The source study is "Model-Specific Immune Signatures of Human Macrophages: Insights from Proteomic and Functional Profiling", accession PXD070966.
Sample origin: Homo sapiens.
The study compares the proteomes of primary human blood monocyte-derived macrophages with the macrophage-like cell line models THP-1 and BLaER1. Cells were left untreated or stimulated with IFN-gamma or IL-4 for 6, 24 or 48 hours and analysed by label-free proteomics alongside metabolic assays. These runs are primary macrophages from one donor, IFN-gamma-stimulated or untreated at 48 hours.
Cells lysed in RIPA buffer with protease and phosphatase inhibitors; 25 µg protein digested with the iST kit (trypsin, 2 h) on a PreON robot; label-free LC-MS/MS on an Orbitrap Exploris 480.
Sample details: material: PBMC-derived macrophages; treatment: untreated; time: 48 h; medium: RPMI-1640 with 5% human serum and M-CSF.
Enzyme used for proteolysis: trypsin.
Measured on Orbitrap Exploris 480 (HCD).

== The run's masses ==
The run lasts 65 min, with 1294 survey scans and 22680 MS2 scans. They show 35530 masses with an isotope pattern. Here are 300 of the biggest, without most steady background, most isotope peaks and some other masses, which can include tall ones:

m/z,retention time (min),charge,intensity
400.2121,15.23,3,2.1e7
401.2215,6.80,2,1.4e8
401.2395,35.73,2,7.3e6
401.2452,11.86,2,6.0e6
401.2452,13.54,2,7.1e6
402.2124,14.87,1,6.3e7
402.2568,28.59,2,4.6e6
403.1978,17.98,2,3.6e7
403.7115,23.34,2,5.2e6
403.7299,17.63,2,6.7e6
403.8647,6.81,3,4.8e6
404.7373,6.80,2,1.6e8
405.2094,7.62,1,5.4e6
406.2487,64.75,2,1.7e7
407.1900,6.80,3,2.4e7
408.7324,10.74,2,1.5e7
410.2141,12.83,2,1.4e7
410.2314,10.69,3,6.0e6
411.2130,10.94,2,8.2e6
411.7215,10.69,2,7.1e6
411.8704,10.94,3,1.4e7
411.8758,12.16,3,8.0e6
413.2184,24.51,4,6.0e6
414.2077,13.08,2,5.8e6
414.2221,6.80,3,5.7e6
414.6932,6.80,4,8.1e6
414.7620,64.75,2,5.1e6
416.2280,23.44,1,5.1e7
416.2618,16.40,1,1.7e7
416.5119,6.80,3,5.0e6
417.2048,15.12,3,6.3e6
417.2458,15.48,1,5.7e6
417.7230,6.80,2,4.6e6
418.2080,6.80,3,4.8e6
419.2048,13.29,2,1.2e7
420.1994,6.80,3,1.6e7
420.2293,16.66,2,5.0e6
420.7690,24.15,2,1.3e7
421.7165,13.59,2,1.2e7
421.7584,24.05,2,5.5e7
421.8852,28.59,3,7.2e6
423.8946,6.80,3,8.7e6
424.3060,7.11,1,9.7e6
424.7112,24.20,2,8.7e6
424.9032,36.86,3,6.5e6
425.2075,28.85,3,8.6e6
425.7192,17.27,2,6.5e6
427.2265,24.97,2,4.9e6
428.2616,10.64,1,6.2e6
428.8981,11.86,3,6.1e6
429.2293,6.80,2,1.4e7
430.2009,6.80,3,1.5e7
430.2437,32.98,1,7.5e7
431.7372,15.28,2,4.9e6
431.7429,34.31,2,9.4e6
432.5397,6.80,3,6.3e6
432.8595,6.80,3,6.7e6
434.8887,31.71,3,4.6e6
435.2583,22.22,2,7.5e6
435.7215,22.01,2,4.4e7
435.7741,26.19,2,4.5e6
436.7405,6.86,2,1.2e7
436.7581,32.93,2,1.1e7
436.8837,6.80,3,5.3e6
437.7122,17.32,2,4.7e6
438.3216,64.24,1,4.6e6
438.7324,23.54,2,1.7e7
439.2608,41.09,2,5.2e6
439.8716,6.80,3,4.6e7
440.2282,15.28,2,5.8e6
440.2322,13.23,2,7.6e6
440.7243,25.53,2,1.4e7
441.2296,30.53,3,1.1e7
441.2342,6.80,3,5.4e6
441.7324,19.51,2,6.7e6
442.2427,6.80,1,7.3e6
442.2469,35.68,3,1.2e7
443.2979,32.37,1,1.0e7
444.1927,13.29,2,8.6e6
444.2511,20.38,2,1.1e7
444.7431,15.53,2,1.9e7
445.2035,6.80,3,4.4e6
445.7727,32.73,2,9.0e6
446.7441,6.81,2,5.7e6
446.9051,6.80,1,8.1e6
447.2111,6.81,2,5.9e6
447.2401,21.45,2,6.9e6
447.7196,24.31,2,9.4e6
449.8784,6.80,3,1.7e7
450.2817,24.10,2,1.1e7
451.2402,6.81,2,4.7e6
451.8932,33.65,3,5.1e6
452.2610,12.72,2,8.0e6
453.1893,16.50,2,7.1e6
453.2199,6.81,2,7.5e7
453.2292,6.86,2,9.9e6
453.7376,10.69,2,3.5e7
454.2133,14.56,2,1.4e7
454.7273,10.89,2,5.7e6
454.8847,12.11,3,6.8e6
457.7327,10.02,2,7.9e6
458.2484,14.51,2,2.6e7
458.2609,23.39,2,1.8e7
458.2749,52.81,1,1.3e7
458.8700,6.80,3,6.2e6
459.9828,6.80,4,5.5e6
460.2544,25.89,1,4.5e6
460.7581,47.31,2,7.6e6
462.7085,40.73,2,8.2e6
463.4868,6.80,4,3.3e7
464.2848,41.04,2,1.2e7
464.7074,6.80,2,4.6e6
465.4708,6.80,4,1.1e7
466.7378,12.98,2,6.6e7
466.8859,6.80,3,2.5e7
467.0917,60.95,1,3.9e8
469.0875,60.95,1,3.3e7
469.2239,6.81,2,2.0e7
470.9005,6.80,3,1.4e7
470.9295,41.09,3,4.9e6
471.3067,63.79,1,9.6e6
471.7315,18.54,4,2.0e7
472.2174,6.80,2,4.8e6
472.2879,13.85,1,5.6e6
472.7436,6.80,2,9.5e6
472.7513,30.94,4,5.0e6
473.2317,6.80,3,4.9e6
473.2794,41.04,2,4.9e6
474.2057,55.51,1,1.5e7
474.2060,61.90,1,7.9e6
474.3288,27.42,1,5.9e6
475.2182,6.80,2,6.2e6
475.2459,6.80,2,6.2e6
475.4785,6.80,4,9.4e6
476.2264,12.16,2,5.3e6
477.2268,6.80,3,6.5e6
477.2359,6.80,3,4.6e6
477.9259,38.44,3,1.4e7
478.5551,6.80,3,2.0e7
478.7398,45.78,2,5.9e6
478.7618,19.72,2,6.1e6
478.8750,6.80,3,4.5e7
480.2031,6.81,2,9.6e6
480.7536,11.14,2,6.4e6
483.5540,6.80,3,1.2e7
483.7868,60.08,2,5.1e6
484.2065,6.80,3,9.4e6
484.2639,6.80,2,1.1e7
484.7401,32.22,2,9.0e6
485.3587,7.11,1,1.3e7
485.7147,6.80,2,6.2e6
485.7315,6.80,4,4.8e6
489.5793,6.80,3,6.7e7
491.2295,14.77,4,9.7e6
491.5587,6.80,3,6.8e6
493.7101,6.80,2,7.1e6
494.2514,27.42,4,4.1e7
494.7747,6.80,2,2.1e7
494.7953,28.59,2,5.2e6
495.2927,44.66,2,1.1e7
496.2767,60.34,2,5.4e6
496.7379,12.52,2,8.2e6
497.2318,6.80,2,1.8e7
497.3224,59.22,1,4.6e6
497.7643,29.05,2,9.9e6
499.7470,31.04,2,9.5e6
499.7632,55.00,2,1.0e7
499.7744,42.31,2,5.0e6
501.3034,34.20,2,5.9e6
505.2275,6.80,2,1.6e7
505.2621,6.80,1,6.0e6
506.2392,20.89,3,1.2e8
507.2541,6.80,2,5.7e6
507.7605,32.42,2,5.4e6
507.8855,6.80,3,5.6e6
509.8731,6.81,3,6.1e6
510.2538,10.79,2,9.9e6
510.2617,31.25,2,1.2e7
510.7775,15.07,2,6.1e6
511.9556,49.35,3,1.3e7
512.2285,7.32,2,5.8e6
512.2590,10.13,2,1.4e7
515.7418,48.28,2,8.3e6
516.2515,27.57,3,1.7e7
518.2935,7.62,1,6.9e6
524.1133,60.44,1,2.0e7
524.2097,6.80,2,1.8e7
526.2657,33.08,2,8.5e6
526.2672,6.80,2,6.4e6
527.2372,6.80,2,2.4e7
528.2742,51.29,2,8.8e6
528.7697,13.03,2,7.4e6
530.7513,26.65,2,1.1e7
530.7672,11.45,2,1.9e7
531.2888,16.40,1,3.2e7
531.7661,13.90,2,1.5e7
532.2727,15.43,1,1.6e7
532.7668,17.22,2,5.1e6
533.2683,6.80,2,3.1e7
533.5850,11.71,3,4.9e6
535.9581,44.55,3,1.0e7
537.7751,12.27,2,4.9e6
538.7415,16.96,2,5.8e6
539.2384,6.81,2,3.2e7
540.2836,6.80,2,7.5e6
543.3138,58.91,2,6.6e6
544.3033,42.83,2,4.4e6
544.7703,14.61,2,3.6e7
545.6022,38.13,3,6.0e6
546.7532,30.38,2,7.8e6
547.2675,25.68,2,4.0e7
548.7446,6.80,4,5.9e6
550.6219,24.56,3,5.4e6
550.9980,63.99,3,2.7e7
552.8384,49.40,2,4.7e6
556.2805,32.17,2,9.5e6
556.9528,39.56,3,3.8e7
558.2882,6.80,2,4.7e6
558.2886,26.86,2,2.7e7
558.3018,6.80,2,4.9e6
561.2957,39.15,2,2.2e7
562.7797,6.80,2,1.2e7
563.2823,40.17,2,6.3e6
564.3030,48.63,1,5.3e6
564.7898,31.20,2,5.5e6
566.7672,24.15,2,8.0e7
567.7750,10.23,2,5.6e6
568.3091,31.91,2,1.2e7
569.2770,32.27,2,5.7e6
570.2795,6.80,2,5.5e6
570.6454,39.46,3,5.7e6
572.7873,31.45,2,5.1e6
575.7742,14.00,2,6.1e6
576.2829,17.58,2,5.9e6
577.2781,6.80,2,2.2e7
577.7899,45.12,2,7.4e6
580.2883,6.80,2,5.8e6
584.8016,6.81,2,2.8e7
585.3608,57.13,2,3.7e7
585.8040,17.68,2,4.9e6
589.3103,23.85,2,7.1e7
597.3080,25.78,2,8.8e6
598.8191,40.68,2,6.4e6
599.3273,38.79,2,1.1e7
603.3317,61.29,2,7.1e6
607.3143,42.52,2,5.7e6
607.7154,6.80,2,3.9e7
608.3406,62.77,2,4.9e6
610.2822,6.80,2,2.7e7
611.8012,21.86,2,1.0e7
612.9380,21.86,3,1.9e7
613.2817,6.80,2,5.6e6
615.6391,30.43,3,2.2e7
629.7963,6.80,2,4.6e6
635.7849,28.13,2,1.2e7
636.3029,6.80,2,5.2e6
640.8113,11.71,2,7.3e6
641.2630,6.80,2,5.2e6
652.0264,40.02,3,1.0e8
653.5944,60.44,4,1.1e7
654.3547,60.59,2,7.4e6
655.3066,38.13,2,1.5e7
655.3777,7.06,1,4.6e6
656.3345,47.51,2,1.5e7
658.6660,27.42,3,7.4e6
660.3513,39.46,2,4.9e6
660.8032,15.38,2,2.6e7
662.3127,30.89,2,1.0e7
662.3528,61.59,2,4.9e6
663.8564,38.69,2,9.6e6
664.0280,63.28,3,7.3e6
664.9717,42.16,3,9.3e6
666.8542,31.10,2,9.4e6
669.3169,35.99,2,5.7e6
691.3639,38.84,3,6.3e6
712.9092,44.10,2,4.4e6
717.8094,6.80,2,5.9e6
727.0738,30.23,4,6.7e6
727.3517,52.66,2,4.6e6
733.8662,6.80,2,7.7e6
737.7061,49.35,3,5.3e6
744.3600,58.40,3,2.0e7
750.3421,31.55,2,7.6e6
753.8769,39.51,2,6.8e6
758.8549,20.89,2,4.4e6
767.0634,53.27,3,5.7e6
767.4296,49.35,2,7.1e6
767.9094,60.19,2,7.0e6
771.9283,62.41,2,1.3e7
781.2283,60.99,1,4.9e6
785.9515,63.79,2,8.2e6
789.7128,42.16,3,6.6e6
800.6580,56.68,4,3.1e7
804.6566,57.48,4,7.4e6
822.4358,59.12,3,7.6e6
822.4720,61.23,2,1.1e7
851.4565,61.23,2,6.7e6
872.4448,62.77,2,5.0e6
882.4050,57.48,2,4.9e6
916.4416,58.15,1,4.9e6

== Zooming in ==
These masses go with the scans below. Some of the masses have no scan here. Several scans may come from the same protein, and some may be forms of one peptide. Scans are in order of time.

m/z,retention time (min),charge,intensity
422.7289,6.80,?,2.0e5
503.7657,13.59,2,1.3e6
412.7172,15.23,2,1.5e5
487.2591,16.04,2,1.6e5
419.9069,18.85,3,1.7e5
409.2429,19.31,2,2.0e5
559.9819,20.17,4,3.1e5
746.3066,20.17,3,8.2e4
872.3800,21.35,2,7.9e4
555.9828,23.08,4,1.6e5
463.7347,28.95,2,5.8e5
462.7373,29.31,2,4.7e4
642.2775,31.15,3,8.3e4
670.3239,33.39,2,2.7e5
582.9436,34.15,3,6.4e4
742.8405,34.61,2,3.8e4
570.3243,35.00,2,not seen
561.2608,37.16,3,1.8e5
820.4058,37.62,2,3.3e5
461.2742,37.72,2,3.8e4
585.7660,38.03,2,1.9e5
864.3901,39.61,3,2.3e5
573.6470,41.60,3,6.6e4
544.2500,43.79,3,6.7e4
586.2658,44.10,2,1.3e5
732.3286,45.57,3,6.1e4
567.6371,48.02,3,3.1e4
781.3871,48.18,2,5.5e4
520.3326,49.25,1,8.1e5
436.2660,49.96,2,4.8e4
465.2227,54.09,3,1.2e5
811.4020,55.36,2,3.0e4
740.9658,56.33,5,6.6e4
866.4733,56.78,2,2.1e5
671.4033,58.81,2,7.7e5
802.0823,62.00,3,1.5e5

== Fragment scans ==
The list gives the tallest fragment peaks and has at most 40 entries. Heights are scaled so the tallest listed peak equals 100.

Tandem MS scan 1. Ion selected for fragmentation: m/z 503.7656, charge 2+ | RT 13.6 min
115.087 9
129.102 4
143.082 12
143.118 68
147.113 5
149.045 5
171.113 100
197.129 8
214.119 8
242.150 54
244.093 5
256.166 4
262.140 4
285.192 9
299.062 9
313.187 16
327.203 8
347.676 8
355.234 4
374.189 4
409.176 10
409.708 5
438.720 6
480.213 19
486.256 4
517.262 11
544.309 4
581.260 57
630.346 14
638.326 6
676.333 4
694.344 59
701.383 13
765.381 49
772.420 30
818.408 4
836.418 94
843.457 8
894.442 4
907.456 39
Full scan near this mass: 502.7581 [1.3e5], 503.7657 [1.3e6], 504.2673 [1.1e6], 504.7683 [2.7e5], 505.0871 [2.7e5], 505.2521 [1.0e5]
Putative peptide: VAAALTAM(+15.99)DK - confident
Assigned peaks:
  147.113 y(1)
  262.140 y(2)
  409.176 y(3)
  480.213 y(4)
  581.260 y(5)
  694.344 y(6)
  347.676 y(6)^2+
  765.381 y(7)
  836.418 y(8)
  907.456 y(9)
  171.113 b(2)
  242.150 b(3)
  313.187 b(4)
  129.102 y(1)-H2O
  517.262 y(5)-CH4SO
  630.346 y(6)-CH4SO
  676.333 y(6)-H2O
  701.383 y(7)-CH4SO
  374.189 y(7)-H2O^2+
  772.420 y(8)-CH4SO
  818.408 y(8)-H2O
  409.708 y(8)-H2O^2+
  843.457 y(9)-CH4SO
  143.118 a(2)
  285.192 a(4)
  115.087 int AA-CO
  143.082 int AA
  214.119 int AAA
  256.166 int AAL
  327.203 int AAAL

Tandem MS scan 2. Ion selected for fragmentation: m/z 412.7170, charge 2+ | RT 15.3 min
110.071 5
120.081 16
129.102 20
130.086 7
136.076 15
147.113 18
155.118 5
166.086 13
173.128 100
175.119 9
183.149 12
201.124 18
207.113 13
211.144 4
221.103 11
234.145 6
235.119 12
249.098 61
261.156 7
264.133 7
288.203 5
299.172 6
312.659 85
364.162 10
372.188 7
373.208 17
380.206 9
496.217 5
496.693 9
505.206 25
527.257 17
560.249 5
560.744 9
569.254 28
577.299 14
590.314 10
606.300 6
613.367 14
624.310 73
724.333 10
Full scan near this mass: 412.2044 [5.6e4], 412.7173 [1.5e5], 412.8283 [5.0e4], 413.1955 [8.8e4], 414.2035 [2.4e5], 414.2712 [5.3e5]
Putative peptide: no reliable match

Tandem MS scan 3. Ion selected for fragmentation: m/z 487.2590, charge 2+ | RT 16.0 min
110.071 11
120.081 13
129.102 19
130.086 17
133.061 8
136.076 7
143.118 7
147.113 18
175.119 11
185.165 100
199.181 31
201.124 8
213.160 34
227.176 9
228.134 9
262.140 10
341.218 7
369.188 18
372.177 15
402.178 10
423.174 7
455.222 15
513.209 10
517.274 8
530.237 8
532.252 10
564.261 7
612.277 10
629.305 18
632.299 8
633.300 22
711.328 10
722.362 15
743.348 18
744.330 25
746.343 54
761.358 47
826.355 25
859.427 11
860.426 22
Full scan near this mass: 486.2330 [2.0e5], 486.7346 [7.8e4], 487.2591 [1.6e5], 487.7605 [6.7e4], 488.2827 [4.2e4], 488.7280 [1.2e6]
Putative peptide: ILNHSFDK - confident
Assigned peaks:
  147.113 y(1)
  262.140 y(2)
  633.300 y(5)
  860.426 y(7)
  227.176 b(2)
  341.218 b(3)
  129.102 y(1)-H2O
  130.086 y(1)-NH3
  199.181 a(2)
  110.071 imm(H)
  120.081 imm(F)

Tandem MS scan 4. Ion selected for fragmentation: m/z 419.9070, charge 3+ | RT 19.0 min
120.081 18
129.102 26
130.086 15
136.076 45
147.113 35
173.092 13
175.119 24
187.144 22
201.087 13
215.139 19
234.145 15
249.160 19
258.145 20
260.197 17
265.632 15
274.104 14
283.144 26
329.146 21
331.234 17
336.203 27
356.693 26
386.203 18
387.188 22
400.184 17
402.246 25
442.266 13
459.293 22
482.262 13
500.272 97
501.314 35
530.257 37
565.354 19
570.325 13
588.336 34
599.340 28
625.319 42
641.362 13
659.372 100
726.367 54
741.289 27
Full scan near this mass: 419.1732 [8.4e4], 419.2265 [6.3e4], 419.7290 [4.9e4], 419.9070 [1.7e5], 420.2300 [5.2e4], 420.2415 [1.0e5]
Putative peptide: KEELVAEQAIK - fairly confident; KEELVAEQALK - doubtful
The sequence fits with Ile and with Leu.
Assigned peaks (first sequence):
  147.113 y(1)
  260.197 y(2)
  331.234 y(3)
  459.293 y(4)
  588.336 y(5)
  659.372 y(6)
  258.145 b(2)
  387.188 b(3)
  500.272 b(4)
  599.340 b(5)
  129.102 y(1)-H2O
  130.086 y(1)-NH3
  442.266 y(4)-NH3
  570.325 y(5)-H2O
  641.362 y(6)-H2O
  482.262 b(4)-H2O
  173.092 int AE-CO
  201.087 int AE
  329.146 int AEQ
  400.184 int AEQA

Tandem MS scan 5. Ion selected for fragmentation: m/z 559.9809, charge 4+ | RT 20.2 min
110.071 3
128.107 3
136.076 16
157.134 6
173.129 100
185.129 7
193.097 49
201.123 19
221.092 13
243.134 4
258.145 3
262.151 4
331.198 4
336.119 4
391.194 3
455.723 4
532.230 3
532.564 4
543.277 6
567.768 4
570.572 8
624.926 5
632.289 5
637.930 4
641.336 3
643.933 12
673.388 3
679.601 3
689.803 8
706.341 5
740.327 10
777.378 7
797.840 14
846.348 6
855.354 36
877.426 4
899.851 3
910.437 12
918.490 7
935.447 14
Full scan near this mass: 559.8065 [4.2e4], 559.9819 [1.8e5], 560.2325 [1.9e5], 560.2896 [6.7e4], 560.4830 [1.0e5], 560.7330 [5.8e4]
Putative peptide: SIGYDDTDESH(+15.99)C(+57.02)AEHIESR - doubtful
Assigned peaks:
  262.151 y(2)
  391.194 y(3)
  641.336 y(5)
  679.601 y(17)^3+
  201.123 b(2)
  258.145 b(3)
  899.851 y(15)-H2O^2+
  173.129 a(2)
  336.119 int GYD
  110.071 imm(H)
  136.076 imm(Y)

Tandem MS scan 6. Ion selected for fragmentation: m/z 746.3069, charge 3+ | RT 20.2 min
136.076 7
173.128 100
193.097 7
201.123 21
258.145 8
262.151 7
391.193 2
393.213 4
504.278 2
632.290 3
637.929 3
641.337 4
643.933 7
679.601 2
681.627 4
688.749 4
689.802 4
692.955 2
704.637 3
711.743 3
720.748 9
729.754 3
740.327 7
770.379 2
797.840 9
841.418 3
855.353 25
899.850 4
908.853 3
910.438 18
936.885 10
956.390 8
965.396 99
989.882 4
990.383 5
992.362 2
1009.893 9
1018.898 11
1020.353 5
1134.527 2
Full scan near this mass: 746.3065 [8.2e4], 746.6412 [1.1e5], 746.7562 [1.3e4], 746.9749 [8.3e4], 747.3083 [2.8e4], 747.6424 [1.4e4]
Putative peptide: SIGYDDTDESH(+15.99)C(+57.02)AEHIESR - leaning
Assigned peaks:
  262.151 y(2)
  391.193 y(3)
  504.278 y(4)
  641.337 y(5)
  770.379 y(6)
  841.418 y(7)
  908.853 y(15)^2+
  990.383 y(16)^2+
  1018.898 y(17)^2+
  679.601 y(17)^3+
  201.123 b(2)
  258.145 b(3)
  899.850 y(15)-H2O^2+
  1009.893 y(17)-H2O^2+
  173.128 a(2)
  136.076 imm(Y)

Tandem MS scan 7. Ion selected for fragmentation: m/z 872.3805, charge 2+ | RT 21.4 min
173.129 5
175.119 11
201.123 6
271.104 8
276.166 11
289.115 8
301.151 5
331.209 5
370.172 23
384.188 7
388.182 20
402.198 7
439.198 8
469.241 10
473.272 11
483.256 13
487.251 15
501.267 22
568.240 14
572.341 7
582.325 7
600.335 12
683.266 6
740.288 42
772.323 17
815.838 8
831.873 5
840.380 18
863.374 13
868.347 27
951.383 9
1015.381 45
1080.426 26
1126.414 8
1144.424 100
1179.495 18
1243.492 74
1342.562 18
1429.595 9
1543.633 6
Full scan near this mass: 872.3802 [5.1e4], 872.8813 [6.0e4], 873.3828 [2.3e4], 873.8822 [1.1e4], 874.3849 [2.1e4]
Putative peptide: ISGGSVVEM(+15.99)QGDEM(+31.99)TR - fairly confident
Assigned peaks:
  175.119 y(1)
  276.166 y(2)
  439.198 y(3)
  568.240 y(4)
  683.266 y(5)
  740.288 y(6)
  868.347 y(7)
  1015.381 y(8)
  1144.424 y(9)
  1243.492 y(10)
  1342.562 y(11)
  1429.595 y(12)
  1543.633 y(14)
  772.323 y(14)^2+
  815.838 y(15)^2+
  201.123 b(2)
  402.198 b(5)
  501.267 b(6)
  600.335 b(7)
  951.383 y(8)-CH4SO
  1080.426 y(9)-CH4SO
  1126.414 y(9)-H2O
  1179.495 y(10)-CH4SO
  384.188 b(5)-H2O
  483.256 b(6)-H2O
  582.325 b(7)-H2O
  173.129 a(2)
  473.272 a(6)
  572.341 a(7)
  840.380 parent-CH4SO^2+
  863.374 parent-H2O^2+
  289.115 int SGGS
  301.151 int GGSV

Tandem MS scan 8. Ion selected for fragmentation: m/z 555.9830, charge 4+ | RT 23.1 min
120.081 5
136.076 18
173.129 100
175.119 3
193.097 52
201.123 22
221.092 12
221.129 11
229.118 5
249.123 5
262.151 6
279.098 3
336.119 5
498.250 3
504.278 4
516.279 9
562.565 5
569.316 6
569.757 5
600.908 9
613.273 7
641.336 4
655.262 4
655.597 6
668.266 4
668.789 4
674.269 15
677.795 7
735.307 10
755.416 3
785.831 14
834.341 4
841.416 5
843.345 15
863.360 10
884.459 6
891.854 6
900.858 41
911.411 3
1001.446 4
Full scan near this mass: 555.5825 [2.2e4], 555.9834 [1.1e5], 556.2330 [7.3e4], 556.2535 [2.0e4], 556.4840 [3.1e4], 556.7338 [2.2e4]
Putative peptide: SIGYDDTDESHC(+57.02)AEHIESR - confident
Assigned peaks:
  175.119 y(1)
  262.151 y(2)
  504.278 y(4)
  641.336 y(5)
  841.416 y(7)
  1001.446 y(8)
  569.757 y(9)^2+
  613.273 y(10)^2+
  677.795 y(11)^2+
  735.307 y(12)^2+
  785.831 y(13)^2+
  843.345 y(14)^2+
  562.565 y(14)^3+
  900.858 y(15)^2+
  600.908 y(15)^3+
  655.262 y(16)^3+
  674.269 y(17)^3+
  201.123 b(2)
  668.789 y(11)-H2O^2+
  834.341 y(14)-H2O^2+
  891.854 y(15)-H2O^2+
  173.129 a(2)
  193.097 int GY-CO
  221.092 int GY
  279.098 int YD
  336.119 int GYD
  136.076 imm(Y)
  655.597 y(16)^3+ M+1

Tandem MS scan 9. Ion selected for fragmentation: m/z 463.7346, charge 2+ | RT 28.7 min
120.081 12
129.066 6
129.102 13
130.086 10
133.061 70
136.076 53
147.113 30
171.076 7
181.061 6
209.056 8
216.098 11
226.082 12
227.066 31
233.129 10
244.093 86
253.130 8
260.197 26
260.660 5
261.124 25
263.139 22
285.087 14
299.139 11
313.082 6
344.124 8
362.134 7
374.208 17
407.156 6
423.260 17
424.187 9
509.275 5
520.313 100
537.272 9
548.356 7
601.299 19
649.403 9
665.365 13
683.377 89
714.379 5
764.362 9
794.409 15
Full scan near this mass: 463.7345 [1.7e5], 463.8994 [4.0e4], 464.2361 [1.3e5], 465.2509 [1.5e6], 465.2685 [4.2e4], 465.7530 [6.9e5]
Putative peptide: DQYPYLK - confident
Assigned peaks:
  147.113 y(1)
  260.197 y(2)
  423.260 y(3)
  520.313 y(4)
  260.660 y(4)^2+
  683.377 y(5)
  244.093 b(2)
  407.156 b(3)
  129.102 y(1)-H2O
  130.086 y(1)-NH3
  794.409 y(6)-NH3
  226.082 b(2)-H2O
  227.066 b(2)-NH3
  216.098 a(2)
  233.129 int YP-CO
  261.124 int YP
  374.208 int PYL
  424.187 int YPY
  537.272 int YPYL
  136.076 imm(Y)

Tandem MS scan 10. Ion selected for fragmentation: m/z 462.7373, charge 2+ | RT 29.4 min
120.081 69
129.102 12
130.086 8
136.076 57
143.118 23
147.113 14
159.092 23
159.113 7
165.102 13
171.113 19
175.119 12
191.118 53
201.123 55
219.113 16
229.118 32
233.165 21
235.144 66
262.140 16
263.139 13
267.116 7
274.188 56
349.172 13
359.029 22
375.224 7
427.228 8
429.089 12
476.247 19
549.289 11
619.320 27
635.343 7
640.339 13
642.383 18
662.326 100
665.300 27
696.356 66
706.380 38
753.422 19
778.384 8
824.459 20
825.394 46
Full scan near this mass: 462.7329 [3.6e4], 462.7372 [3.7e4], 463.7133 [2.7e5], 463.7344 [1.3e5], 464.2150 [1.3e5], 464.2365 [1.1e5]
Putative peptide: VEFSISDK - confident
Assigned peaks:
  147.113 y(1)
  262.140 y(2)
  349.172 y(3)
  549.289 y(5)
  696.356 y(6)
  825.394 y(7)
  229.118 b(2)
  129.102 y(1)-H2O
  130.086 y(1)-NH3
  201.123 a(2)
  120.081 imm(F)
Probably co-isolated: AFAM(+15.99)IIDK/2 at m/z 462.75, with b(2) 219.113, y(3) 375.224, y(5) 635.343, y(6) 706.380, b(7) 778.384

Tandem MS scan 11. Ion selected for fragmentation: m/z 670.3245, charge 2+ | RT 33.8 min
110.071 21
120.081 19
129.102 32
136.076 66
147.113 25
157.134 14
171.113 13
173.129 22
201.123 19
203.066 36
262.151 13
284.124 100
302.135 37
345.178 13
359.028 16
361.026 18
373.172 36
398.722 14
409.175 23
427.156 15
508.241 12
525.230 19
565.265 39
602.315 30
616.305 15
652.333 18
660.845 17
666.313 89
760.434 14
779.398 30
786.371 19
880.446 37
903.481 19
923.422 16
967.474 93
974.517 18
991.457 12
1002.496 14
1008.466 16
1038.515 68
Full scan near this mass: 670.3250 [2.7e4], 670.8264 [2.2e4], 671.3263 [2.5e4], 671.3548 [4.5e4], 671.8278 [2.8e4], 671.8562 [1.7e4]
Putative peptide: DSVASTITGVM(+15.99)DK - confident
Assigned peaks:
  147.113 y(1)
  409.175 y(3)
  508.241 y(4)
  565.265 y(5)
  666.313 y(6)
  779.398 y(7)
  880.446 y(8)
  967.474 y(9)
  1038.515 y(10)
  203.066 b(2)
  302.135 b(3)
  373.172 b(4)
  129.102 y(1)-H2O
  602.315 y(6)-CH4SO
  903.481 y(9)-CH4SO
  974.517 y(10)-CH4SO
  284.124 b(3)-H2O
  345.178 a(4)
  171.113 int VA

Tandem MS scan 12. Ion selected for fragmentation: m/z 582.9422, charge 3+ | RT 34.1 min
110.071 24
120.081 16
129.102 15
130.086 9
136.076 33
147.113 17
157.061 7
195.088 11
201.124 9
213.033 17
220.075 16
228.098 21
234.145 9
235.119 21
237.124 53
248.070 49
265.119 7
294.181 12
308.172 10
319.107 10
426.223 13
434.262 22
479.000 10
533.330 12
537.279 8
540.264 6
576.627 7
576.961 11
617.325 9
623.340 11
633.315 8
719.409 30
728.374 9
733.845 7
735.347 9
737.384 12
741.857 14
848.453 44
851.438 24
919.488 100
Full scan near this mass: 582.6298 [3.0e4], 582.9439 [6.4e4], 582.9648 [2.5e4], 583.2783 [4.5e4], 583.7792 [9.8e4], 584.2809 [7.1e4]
Putative peptide: TYGHLYM(+15.99)QNSELFK - fairly confident
Assigned peaks:
  147.113 y(1)
  294.181 y(2)
  623.340 y(5)
  737.384 y(6)
  741.857 y(12)^2+
  265.119 b(2)
  735.347 b(6)
  129.102 y(1)-H2O
  130.086 y(1)-NH3
  237.124 a(2)
  308.172 int GHL
  110.071 imm(H)
  120.081 imm(F)
  136.076 imm(Y)
Probably co-isolated: SC(+57.02)AEWVSLSK/2 at m/z 583.78, with y(2) 234.145, b(2) 248.070, b(3) 319.107, y(4) 434.262, y(5) 533.330, y(6) 719.409, y(7) 848.453, y(8) 919.488

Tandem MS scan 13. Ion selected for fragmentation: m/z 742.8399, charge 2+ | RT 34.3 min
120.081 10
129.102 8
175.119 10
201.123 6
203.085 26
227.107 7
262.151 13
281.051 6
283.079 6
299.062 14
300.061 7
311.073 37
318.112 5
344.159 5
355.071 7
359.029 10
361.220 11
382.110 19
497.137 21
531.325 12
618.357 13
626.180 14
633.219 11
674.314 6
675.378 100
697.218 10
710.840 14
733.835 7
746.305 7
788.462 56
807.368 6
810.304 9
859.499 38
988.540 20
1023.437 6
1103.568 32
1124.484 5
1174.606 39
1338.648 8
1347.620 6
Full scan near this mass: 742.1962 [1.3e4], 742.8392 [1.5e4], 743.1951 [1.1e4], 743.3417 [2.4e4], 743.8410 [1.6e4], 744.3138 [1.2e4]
Putative peptide: M(+15.99)M(+31.99)ADEALGSGLVSR - fairly confident
Assigned peaks:
  175.119 y(1)
  262.151 y(2)
  361.220 y(3)
  531.325 y(5)
  618.357 y(6)
  675.378 y(7)
  788.462 y(8)
  859.499 y(9)
  988.540 y(10)
  1103.568 y(11)
  1174.606 y(12)
  311.073 b(2)
  382.110 b(3)
  497.137 b(4)
  626.180 b(5)
  697.218 b(6)
  810.304 b(7)
  318.112 b(3)-CH4SO
  633.219 b(6)-CH4SO
  746.305 b(7)-CH4SO
  283.079 a(2)
  710.840 parent-CH4SO^2+
  733.835 parent-H2O^2+

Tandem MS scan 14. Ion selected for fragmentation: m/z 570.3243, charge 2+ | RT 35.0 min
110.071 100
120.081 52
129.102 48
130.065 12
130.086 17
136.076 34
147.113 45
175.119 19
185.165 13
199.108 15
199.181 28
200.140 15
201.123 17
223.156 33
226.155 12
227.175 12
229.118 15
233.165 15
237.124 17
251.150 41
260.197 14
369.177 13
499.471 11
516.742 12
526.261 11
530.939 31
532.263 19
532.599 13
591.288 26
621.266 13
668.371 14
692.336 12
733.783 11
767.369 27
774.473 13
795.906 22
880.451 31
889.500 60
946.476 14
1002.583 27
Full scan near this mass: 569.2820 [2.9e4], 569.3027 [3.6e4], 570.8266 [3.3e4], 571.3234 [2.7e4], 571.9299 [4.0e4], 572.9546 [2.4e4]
Putative peptide: HLDLSSNLLK - confident
Assigned peaks:
  147.113 y(1)
  260.197 y(2)
  774.473 y(7)
  889.500 y(8)
  1002.583 y(9)
  251.150 b(2)
  767.369 b(7)
  880.451 b(8)
  129.102 y(1)-H2O
  130.086 y(1)-NH3
  223.156 a(2)
  199.181 int LL-CO
  201.123 int LS
  227.175 int LL
  229.118 int LD
  110.071 imm(H)

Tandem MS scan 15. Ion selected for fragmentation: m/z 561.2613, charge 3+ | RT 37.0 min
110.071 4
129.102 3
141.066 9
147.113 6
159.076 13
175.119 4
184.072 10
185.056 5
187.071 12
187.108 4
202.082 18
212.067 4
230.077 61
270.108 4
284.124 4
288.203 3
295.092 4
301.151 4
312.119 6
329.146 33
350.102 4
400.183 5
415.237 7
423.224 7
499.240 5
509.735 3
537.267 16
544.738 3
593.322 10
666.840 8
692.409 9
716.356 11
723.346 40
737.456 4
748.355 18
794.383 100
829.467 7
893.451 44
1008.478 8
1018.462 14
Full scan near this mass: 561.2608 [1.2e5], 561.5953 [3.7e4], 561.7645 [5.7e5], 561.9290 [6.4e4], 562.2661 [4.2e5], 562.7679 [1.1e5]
Putative peptide: GEM(+31.99)M(+15.99)DLQHGSLFLR - fairly confident
Assigned peaks:
  175.119 y(1)
  288.203 y(2)
  692.409 y(6)
  829.467 y(7)
  415.237 y(7)^2+
  593.322 y(10)^2+
  666.840 y(11)^2+
  748.355 y(12)^2+
  499.240 y(12)^3+
  187.071 b(2)
  350.102 b(3)
  716.356 y(12)-CH4SO^2+
  159.076 a(2)
  110.071 imm(H)

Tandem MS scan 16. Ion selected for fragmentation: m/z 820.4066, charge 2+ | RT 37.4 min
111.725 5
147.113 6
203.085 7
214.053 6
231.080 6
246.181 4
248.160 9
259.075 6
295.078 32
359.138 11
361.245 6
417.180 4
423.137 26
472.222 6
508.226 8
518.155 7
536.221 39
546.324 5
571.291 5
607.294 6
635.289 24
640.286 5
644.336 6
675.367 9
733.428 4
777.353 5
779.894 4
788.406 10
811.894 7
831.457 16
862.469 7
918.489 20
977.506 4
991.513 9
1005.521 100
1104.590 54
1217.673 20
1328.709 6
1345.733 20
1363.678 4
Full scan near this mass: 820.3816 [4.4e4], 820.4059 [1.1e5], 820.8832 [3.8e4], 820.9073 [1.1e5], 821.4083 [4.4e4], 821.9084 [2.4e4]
Putative peptide: M(+15.99)M(+15.99)QLVSSGVENALTK - confident
Assigned peaks:
  147.113 y(1)
  248.160 y(2)
  361.245 y(3)
  546.324 y(5)
  675.367 y(6)
  831.457 y(8)
  918.489 y(9)
  1005.521 y(10)
  1104.590 y(11)
  1217.673 y(12)
  1345.733 y(13)
  295.078 b(2)
  423.137 b(3)
  536.221 b(4)
  635.289 b(5)
  1328.709 y(13)-NH3
  231.080 b(2)-CH4SO
  359.138 b(3)-CH4SO
  472.222 b(4)-CH4SO
  571.291 b(5)-CH4SO
  508.226 a(4)
  607.294 a(5)
  788.406 parent-CH4SO^2+
  811.894 parent-NH3^2+
Probably co-isolated: EM(+15.99)SGDLEEGM(+15.99)LAVVK/2 at m/z 820.38, with y(2) 246.181, y(7) 733.428, y(8) 862.469, y(9) 991.513, y(13) 1363.678

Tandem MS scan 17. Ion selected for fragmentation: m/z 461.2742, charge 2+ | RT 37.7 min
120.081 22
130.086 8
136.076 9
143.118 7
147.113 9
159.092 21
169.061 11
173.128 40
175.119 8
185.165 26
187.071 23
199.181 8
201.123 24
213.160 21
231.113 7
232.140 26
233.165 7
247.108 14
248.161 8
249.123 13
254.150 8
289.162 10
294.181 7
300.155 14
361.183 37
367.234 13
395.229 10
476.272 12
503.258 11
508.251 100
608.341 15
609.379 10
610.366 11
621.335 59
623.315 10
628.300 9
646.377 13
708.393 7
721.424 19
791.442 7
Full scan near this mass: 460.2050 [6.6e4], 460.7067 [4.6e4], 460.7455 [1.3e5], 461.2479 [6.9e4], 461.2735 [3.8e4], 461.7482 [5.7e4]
Putative peptide: SLITFVNK - fairly confident
Assigned peaks:
  147.113 y(1)
  254.150 y(4)^2+
  608.341 y(5)
  721.424 y(6)
  201.123 b(2)
  130.086 y(1)-NH3
  173.128 a(2)
  120.081 imm(F)
Probably co-isolated: EGLLFEGR/2 at m/z 460.75, with y(1) 175.119, b(2) 187.071, y(2) 232.140, b(3) 300.155, y(3) 361.183, y(4) 508.251, y(5) 621.335, y(7) 791.442

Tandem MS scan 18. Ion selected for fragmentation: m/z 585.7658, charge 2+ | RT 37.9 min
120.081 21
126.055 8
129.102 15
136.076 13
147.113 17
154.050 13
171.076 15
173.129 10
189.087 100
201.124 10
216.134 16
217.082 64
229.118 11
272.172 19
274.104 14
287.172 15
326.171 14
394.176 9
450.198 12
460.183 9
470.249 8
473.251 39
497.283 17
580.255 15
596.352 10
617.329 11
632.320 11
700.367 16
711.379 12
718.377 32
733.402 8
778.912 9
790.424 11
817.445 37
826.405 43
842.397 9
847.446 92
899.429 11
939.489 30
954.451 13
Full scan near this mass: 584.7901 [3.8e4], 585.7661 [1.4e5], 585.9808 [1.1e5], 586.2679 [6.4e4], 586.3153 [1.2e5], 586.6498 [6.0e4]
Putative peptide: no confident match

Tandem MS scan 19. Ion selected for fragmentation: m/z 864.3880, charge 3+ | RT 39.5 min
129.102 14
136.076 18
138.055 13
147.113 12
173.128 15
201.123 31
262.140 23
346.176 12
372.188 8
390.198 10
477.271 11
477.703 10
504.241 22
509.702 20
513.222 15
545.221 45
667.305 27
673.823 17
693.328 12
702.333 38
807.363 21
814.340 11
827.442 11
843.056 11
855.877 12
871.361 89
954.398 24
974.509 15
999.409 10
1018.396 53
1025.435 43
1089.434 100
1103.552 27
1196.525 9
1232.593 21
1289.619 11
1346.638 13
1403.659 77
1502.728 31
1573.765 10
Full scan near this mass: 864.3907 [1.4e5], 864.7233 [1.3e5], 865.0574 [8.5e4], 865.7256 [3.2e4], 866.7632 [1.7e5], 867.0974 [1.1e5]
Putative peptide: VTYLVHNFEEGGGVAM(+15.99)GM(+15.99)YNQDK - confident
Assigned peaks:
  147.113 y(1)
  262.140 y(2)
  390.198 y(3)
  504.241 y(4)
  667.305 y(5)
  814.340 y(6)
  871.361 y(7)
  1018.396 y(8)
  509.702 y(8)^2+
  1089.434 y(9)
  545.221 y(9)^2+
  201.123 b(2)
  477.271 b(4)
  827.442 b(7)
  974.509 b(8)
  1103.552 b(9)
  1232.593 b(10)
  1289.619 b(11)
  1346.638 b(12)
  673.823 b(12)^2+
  1403.659 b(13)
  702.333 b(13)^2+
  1502.728 b(14)
  1573.765 b(15)
  129.102 y(1)-H2O
  372.188 y(3)-H2O
  807.363 y(7)-CH4SO
  954.398 y(8)-CH4SO
  477.703 y(8)-CH4SO^2+
  1025.435 y(9)-CH4SO
  513.222 y(9)-CH4SO^2+
  999.409 y(18)-H2O^2+
  346.176 b(3)-H2O
  693.328 b(13)-H2O^2+
  173.128 a(2)
  843.056 parent-CH4SO^3+
  136.076 imm(Y)

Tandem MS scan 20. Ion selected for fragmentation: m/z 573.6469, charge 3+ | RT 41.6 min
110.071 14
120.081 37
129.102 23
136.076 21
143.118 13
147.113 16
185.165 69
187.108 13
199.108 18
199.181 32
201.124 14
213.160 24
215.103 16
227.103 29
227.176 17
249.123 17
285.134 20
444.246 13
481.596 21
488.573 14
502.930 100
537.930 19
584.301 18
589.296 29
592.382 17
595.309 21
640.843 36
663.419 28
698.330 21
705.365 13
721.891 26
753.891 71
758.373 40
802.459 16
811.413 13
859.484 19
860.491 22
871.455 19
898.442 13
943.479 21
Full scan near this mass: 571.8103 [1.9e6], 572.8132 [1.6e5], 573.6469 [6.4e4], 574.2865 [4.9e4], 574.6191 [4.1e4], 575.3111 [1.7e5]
Putative peptide: VIPELNGK(+57.02)LTGM(+15.99)AFR - tentative
Assigned peaks:
  698.330 y(6)
  811.413 y(7)
  584.301 y(10)^2+
  640.843 y(11)^2+
  705.365 y(12)^2+
  753.891 y(13)^2+
  502.930 y(13)^3+
  213.160 b(2)
  721.891 y(13)-CH4SO^2+
  185.165 a(2)
  120.081 imm(F)

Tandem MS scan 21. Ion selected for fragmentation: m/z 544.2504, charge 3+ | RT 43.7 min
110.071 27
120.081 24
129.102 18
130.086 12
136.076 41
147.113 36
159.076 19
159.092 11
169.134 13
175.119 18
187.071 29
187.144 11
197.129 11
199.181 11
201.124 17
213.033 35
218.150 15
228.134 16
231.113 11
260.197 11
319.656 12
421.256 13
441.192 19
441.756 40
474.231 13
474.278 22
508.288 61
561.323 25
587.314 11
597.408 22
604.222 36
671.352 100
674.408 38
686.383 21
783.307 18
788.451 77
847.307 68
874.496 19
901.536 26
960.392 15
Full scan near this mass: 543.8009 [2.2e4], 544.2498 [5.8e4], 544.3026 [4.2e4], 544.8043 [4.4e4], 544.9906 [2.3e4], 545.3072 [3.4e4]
Putative peptide: HM(+15.99)GVM(+31.99)AGDIYSVFR - leaning; H(+15.99)MGVM(+31.99)AGDIYSVFR - doubtful
The peaks do not settle the modification site.
Assigned peaks (first sequence):
  175.119 y(1)
  421.256 y(3)
  508.288 y(4)
  671.352 y(5)
  441.192 b(4)
  604.222 b(5)
  847.307 b(8)
  960.392 b(9)
  783.307 b(8)-CH4SO
  110.071 imm(H)
  120.081 imm(F)
  136.076 imm(Y)

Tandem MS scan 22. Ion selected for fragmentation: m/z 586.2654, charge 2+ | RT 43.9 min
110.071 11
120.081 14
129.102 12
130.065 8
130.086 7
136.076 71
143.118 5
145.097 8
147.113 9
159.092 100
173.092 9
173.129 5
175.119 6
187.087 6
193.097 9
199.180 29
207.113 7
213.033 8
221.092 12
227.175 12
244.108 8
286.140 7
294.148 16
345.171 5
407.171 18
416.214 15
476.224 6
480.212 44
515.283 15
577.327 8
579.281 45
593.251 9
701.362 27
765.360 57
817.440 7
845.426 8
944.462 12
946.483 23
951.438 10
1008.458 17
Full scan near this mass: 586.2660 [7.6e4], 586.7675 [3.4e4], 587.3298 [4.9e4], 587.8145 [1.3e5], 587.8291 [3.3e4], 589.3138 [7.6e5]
Putative peptide: YGWWVGEM(+15.99)K - confident
Assigned peaks:
  147.113 y(1)
  294.148 y(2)
  480.212 y(4)
  579.281 y(5)
  765.360 y(6)
  951.438 y(7)
  476.224 y(7)^2+
  1008.458 y(8)
  221.092 b(2)
  407.171 b(3)
  593.251 b(4)
  129.102 y(1)-H2O
  130.086 y(1)-NH3
  416.214 y(4)-CH4SO
  515.283 y(5)-CH4SO
  701.362 y(6)-CH4SO
  944.462 y(8)-CH4SO
  193.097 a(2)
  244.108 int GW
  286.140 int VGE
  136.076 imm(Y)
  159.092 imm(W)

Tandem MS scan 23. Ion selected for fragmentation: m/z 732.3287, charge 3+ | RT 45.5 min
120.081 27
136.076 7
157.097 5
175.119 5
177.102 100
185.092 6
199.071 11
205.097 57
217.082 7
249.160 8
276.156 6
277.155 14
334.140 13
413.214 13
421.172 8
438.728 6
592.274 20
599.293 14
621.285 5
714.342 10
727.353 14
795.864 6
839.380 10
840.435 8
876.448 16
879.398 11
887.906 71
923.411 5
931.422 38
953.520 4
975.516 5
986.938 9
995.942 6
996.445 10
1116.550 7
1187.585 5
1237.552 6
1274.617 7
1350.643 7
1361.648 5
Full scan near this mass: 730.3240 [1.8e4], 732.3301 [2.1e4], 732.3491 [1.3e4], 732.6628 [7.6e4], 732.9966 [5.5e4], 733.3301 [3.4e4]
Putative peptide: GFESPSDNSSAM(+31.99)LLQWHEK - fairly confident
Assigned peaks:
  276.156 y(2)
  413.214 y(3)
  599.293 y(4)
  727.353 y(5)
  840.435 y(6)
  953.520 y(7)
  1116.550 y(8)
  1187.585 y(9)
  1274.617 y(10)
  1361.648 y(11)
  795.864 y(13)^2+
  839.380 y(14)^2+
  887.906 y(15)^2+
  931.422 y(16)^2+
  621.285 y(16)^3+
  995.942 y(17)^2+
  205.097 b(2)
  334.140 b(3)
  421.172 b(4)
  879.398 y(15)-NH3^2+
  986.938 y(17)-H2O^2+
  177.102 a(2)
  157.097 int SP-CO
  185.092 int SP
  199.071 int ES-H2O
  217.082 int ES
  120.081 imm(F)
  996.445 y(17)^2+ M+1

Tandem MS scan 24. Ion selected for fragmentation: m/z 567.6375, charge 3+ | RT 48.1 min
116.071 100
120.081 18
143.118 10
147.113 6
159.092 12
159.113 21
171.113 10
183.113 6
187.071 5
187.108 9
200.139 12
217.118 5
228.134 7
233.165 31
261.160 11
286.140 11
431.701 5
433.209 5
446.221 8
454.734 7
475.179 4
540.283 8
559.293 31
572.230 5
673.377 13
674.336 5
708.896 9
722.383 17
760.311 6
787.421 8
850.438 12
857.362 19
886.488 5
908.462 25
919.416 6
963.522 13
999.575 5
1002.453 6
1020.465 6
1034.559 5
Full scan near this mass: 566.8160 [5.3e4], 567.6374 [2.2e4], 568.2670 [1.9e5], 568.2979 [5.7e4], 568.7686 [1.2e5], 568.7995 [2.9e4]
Putative peptide: SVLEDSALVLQYHAR - fairly confident
Assigned peaks:
  674.336 y(5)
  787.421 y(6)
  886.488 y(7)
  999.575 y(8)
  187.108 b(2)
  159.113 a(2)

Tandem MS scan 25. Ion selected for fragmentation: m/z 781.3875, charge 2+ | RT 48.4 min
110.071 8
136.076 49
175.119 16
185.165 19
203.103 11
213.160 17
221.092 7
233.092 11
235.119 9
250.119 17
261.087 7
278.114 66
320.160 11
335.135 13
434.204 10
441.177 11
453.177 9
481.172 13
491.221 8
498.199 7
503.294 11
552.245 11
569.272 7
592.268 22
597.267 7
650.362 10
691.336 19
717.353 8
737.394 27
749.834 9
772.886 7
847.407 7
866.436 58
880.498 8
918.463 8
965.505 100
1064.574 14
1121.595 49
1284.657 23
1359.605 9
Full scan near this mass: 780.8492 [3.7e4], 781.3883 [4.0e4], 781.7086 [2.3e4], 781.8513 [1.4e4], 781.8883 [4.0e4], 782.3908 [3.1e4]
Putative peptide: YNYGVVESFTVQR - confident
Assigned peaks:
  175.119 y(1)
  503.294 y(4)
  650.362 y(5)
  737.394 y(6)
  866.436 y(7)
  965.505 y(8)
  1064.574 y(9)
  1121.595 y(10)
  1284.657 y(11)
  278.114 b(2)
  441.177 b(3)
  498.199 b(4)
  597.267 b(5)
  691.336 y(12)-NH3^2+
  261.087 b(2)-NH3
  481.172 b(4)-NH3
  250.119 a(2)
  569.272 a(5)
  221.092 int YG
  320.160 int YGV
  335.135 int NYG
  434.204 int NYGV
  136.076 imm(Y)

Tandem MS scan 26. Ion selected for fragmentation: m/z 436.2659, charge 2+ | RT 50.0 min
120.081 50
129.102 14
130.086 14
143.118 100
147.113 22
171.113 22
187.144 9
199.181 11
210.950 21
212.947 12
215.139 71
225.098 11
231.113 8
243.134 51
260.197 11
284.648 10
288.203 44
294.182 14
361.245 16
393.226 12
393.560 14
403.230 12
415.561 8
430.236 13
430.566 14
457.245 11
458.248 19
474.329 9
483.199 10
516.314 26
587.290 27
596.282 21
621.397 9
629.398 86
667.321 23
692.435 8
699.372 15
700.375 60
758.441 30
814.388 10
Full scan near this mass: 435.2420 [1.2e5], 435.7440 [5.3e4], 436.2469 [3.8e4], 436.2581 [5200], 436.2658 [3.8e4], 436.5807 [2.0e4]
Putative peptide: LELLDLR - confident
Assigned peaks:
  288.203 y(2)
  403.230 y(3)
  516.314 y(4)
  629.398 y(5)
  758.441 y(6)
  243.134 b(2)
  215.139 a(2)

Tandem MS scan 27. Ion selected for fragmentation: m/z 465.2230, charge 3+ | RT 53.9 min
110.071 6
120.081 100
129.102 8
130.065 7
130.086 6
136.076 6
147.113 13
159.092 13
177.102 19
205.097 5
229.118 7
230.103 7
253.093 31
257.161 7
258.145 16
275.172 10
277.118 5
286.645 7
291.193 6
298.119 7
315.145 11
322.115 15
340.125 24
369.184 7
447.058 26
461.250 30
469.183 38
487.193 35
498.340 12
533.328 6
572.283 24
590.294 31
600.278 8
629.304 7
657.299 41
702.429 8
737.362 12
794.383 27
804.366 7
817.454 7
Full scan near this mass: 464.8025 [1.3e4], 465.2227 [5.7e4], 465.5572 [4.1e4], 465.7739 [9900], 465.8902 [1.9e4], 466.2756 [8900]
Putative peptide: DHSFLGFEWQK - confident
Assigned peaks:
  147.113 y(1)
  275.172 y(2)
  461.250 y(3)
  590.294 y(4)
  737.362 y(5)
  369.184 y(5)^2+
  794.383 y(6)
  253.093 b(2)
  340.125 b(3)
  487.193 b(4)
  600.278 b(5)
  657.299 b(6)
  804.366 b(7)
  129.102 y(1)-H2O
  130.086 y(1)-NH3
  257.161 y(2)-H2O
  258.145 y(2)-NH3
  572.283 y(4)-H2O
  286.645 y(4)-H2O^2+
  322.115 b(3)-H2O
  469.183 b(4)-H2O
  629.304 a(6)
  177.102 int GF-CO
  205.097 int GF
  277.118 int FE
  315.145 int WQ
  110.071 imm(H)
  120.081 imm(F)
  159.092 imm(W)

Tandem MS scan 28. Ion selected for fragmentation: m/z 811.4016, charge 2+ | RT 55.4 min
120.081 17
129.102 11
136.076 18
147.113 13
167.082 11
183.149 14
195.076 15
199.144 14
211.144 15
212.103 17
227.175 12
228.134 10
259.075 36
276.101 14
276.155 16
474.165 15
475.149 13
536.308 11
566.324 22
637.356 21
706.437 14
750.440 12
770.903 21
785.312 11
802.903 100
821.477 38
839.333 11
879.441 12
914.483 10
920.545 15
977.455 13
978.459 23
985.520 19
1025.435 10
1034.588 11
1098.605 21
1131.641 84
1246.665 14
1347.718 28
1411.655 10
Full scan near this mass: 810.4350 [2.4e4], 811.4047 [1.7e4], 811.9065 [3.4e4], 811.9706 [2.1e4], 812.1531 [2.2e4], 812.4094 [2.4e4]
Putative peptide: LLIQESVWDEAM(+31.99)R - doubtful; PLFATNPFDQDVEK picked at isotope +1 - doubtful
The evidence is split between these peptides.
Assigned peaks (first sequence):
  839.333 y(6)
  1025.435 y(8)
  227.175 b(2)

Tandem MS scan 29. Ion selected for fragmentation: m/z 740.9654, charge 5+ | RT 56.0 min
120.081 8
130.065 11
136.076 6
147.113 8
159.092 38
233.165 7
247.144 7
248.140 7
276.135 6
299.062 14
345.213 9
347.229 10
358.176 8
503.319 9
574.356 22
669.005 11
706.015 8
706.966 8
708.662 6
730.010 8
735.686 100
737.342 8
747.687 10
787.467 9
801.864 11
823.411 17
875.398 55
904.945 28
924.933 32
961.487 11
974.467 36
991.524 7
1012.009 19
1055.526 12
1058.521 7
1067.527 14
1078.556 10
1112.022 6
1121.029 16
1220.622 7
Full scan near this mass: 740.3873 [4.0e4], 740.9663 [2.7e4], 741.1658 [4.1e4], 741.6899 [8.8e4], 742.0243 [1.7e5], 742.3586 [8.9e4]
Putative peptide: no reliable match

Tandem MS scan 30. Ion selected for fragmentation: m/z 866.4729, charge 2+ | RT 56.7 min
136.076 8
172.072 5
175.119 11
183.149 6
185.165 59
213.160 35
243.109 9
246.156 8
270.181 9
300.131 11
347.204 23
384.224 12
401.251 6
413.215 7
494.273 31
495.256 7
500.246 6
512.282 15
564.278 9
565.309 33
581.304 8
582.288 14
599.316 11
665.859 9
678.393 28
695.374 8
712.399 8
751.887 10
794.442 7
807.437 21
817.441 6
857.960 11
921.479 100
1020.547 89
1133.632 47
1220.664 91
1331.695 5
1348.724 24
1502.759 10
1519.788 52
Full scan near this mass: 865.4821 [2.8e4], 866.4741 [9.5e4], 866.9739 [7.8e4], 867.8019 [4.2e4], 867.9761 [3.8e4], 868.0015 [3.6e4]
Putative peptide: VIGNQSLVNELAFTAR - confident
Assigned peaks:
  175.119 y(1)
  246.156 y(2)
  347.204 y(3)
  494.273 y(4)
  565.309 y(5)
  678.393 y(6)
  807.437 y(7)
  921.479 y(8)
  1020.547 y(9)
  1133.632 y(10)
  1220.664 y(11)
  1348.724 y(12)
  1519.788 y(14)
  213.160 b(2)
  270.181 b(3)
  384.224 b(4)
  512.282 b(5)
  599.316 b(6)
  712.399 b(7)
  1331.695 y(12)-NH3
  665.859 y(12)-H2O^2+
  1502.759 y(14)-NH3
  751.887 y(14)-NH3^2+
  495.256 b(5)-NH3
  581.304 b(6)-H2O
  582.288 b(6)-NH3
  695.374 b(7)-NH3
  794.442 b(8)-NH3
  185.165 a(2)
  857.960 parent-NH3^2+
  172.072 int GN
  243.109 int NQ
  300.131 int GNQ
  413.215 int IGNQ

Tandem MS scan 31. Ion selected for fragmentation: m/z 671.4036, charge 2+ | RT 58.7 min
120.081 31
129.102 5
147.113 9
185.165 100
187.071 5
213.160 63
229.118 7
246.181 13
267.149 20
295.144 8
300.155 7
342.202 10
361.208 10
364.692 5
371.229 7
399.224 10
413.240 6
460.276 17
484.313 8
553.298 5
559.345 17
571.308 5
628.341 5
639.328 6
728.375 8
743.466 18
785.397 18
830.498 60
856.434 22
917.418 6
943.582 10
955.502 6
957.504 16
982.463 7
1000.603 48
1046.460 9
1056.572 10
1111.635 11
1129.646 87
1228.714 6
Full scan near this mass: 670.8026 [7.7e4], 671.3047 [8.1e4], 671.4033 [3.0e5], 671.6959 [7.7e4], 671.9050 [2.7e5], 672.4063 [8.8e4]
Putative peptide: LVEGLSALVVDVK - confident
Assigned peaks:
  147.113 y(1)
  246.181 y(2)
  361.208 y(3)
  460.276 y(4)
  559.345 y(5)
  743.466 y(7)
  830.498 y(8)
  943.582 y(9)
  1000.603 y(10)
  1129.646 y(11)
  1228.714 y(12)
  213.160 b(2)
  342.202 b(3)
  399.224 b(4)
  129.102 y(1)-H2O
  1111.635 y(11)-H2O
  185.165 a(2)
  371.229 a(4)
  187.071 int EG
  229.118 int VE
  300.155 int EGL
  413.240 int VVDV

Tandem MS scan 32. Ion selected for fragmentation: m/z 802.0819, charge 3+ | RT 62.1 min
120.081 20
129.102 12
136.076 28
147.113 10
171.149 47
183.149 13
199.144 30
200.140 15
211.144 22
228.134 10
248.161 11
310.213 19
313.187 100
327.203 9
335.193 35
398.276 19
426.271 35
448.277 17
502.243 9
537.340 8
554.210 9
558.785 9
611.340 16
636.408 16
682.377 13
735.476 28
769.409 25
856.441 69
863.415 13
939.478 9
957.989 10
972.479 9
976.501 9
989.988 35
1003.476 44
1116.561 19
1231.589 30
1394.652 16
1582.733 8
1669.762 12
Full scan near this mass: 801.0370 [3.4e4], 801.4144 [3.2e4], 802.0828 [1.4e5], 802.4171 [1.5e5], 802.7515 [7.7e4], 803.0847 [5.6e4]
Putative peptide: VVNLPLVSSTYDLM(+15.99)SSAYLSTK - confident
Assigned peaks:
  147.113 y(1)
  248.161 y(2)
  335.193 y(3)
  448.277 y(4)
  611.340 y(5)
  682.377 y(6)
  769.409 y(7)
  856.441 y(8)
  1003.476 y(9)
  502.243 y(9)^2+
  1116.561 y(10)
  558.785 y(10)^2+
  1231.589 y(11)
  1394.652 y(12)
  1582.733 y(14)
  1669.762 y(15)
  989.988 y(18)^2+
  199.144 b(2)
  313.187 b(3)
  426.271 b(4)
  636.408 b(6)
  735.476 b(7)
  129.102 y(1)-H2O
  939.478 y(9)-CH4SO
  957.989 y(18)-CH4SO^2+
  171.149 a(2)
  398.276 a(4)
  183.149 int LP-CO
  200.140 int NL-CO
  211.144 int LP
  228.134 int NL
  310.213 int PLV
  327.203 int VNL
  136.076 imm(Y)

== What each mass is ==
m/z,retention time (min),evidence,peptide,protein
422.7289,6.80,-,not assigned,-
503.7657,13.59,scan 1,VAAALTAM(+15.99)DK,TYMP
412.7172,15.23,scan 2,not assigned,-
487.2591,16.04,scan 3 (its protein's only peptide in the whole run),ILNHSFDK,CHD5 (rests on one peptide)
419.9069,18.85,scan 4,KEELVAEQAIK,BZW1 (or a close relative)
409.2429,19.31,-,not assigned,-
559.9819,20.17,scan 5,SIGYDDTDESH(+15.99)C(+57.02)AEHIESR (only a guess),"PLIN2, if the peptide is right"
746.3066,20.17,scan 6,SIGYDDTDESH(+15.99)C(+57.02)AEHIESR (uncertain),"PLIN2, if the peptide is right"
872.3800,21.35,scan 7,ISGGSVVEM(+15.99)QGDEM(+31.99)TR,IDH1
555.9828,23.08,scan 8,SIGYDDTDESHC(+57.02)AEHIESR,PLIN2
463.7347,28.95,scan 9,DQYPYLK,PLIN2
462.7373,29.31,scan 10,VEFSISDK,CSDE1
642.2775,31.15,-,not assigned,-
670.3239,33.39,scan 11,DSVASTITGVM(+15.99)DK,PLIN2
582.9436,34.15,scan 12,TYGHLYM(+15.99)QNSELFK,GPC4
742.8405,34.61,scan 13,M(+15.99)M(+31.99)ADEALGSGLVSR,ECH1
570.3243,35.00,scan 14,HLDLSSNLLK,TLR8
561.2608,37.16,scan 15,GEM(+31.99)M(+15.99)DLQHGSLFLR,LDHA
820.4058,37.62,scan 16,M(+15.99)M(+15.99)QLVSSGVENALTK,PLIN2
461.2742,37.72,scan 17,SLITFVNK,PARVB
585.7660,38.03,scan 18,not assigned,-
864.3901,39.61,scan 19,VTYLVHNFEEGGGVAM(+15.99)GM(+15.99)YNQDK,IDH1
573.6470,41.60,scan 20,VIPELNGK(+57.02)LTGM(+15.99)AFR (only a guess),"GAPDH, if the peptide is right"
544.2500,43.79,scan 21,HM(+15.99)GVM(+31.99)AGDIYSVFR (site uncertain),PLIN2
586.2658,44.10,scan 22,YGWWVGEM(+15.99)K,SKAP2
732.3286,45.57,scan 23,GFESPSDNSSAM(+31.99)LLQWHEK,ARPC5
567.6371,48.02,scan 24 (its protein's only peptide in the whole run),SVLEDSALVLQYHAR,TOR4A (rests on one peptide)
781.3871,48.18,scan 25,YNYGVVESFTVQR,HLA-DRB4
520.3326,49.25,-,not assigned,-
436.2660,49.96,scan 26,LELLDLR,TLR8 (or a close relative)
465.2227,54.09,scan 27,DHSFLGFEWQK,SKAP2
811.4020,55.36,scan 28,LLIQESVWDEAM(+31.99)R (only a guess),"ALDH16A1, if the peptide is right"
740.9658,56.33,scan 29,not assigned,-
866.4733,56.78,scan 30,VIGNQSLVNELAFTAR,ECH1
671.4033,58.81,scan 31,LVEGLSALVVDVK,TYMP
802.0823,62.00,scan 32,VVNLPLVSSTYDLM(+15.99)SSAYLSTK,PLIN2

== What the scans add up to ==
- Scans 1 and 31: 2 peptides of Thymidine phosphorylase (TYMP, P19971). These scans cover residues 223-235 and 266-275 of its 482 residues.
- Scans 7 and 19: 2 peptides of Isocitrate dehydrogenase [NADP] cytoplasmic (IDH1, O75874). These scans cover residues 5-20 and 165-187 of its 414 residues.
- Scans 8, 9, 11, 16, 21 and 32: 6 peptides of Perilipin-2 (PLIN2, Q99541). These scans cover residues 16-44, 128-140, 168-182, 291-309 and 345-358 of its 437 residues. Scans 5 and 6 may belong here too.
- Scans 13 and 30: 2 peptides of Delta(3,5)-Delta(2,4)-dienoyl-CoA isomerase, mitochondrial (ECH1, Q13011). These scans cover residues 215-230 and 232-245 of its 328 residues.
- Scans 14 and 26: 2 peptides of Toll-like receptor 8 (TLR8, Q9NR97). These scans cover residues 690-696 and 740-749 of its 1041 residues. 1 of the peptides could also come from a close relative.
- Scans 22 and 27: 2 peptides of Src kinase-associated phosphoprotein 2 (SKAP2, O75563). These scans cover residues 129-139 and 334-342 of its 359 residues.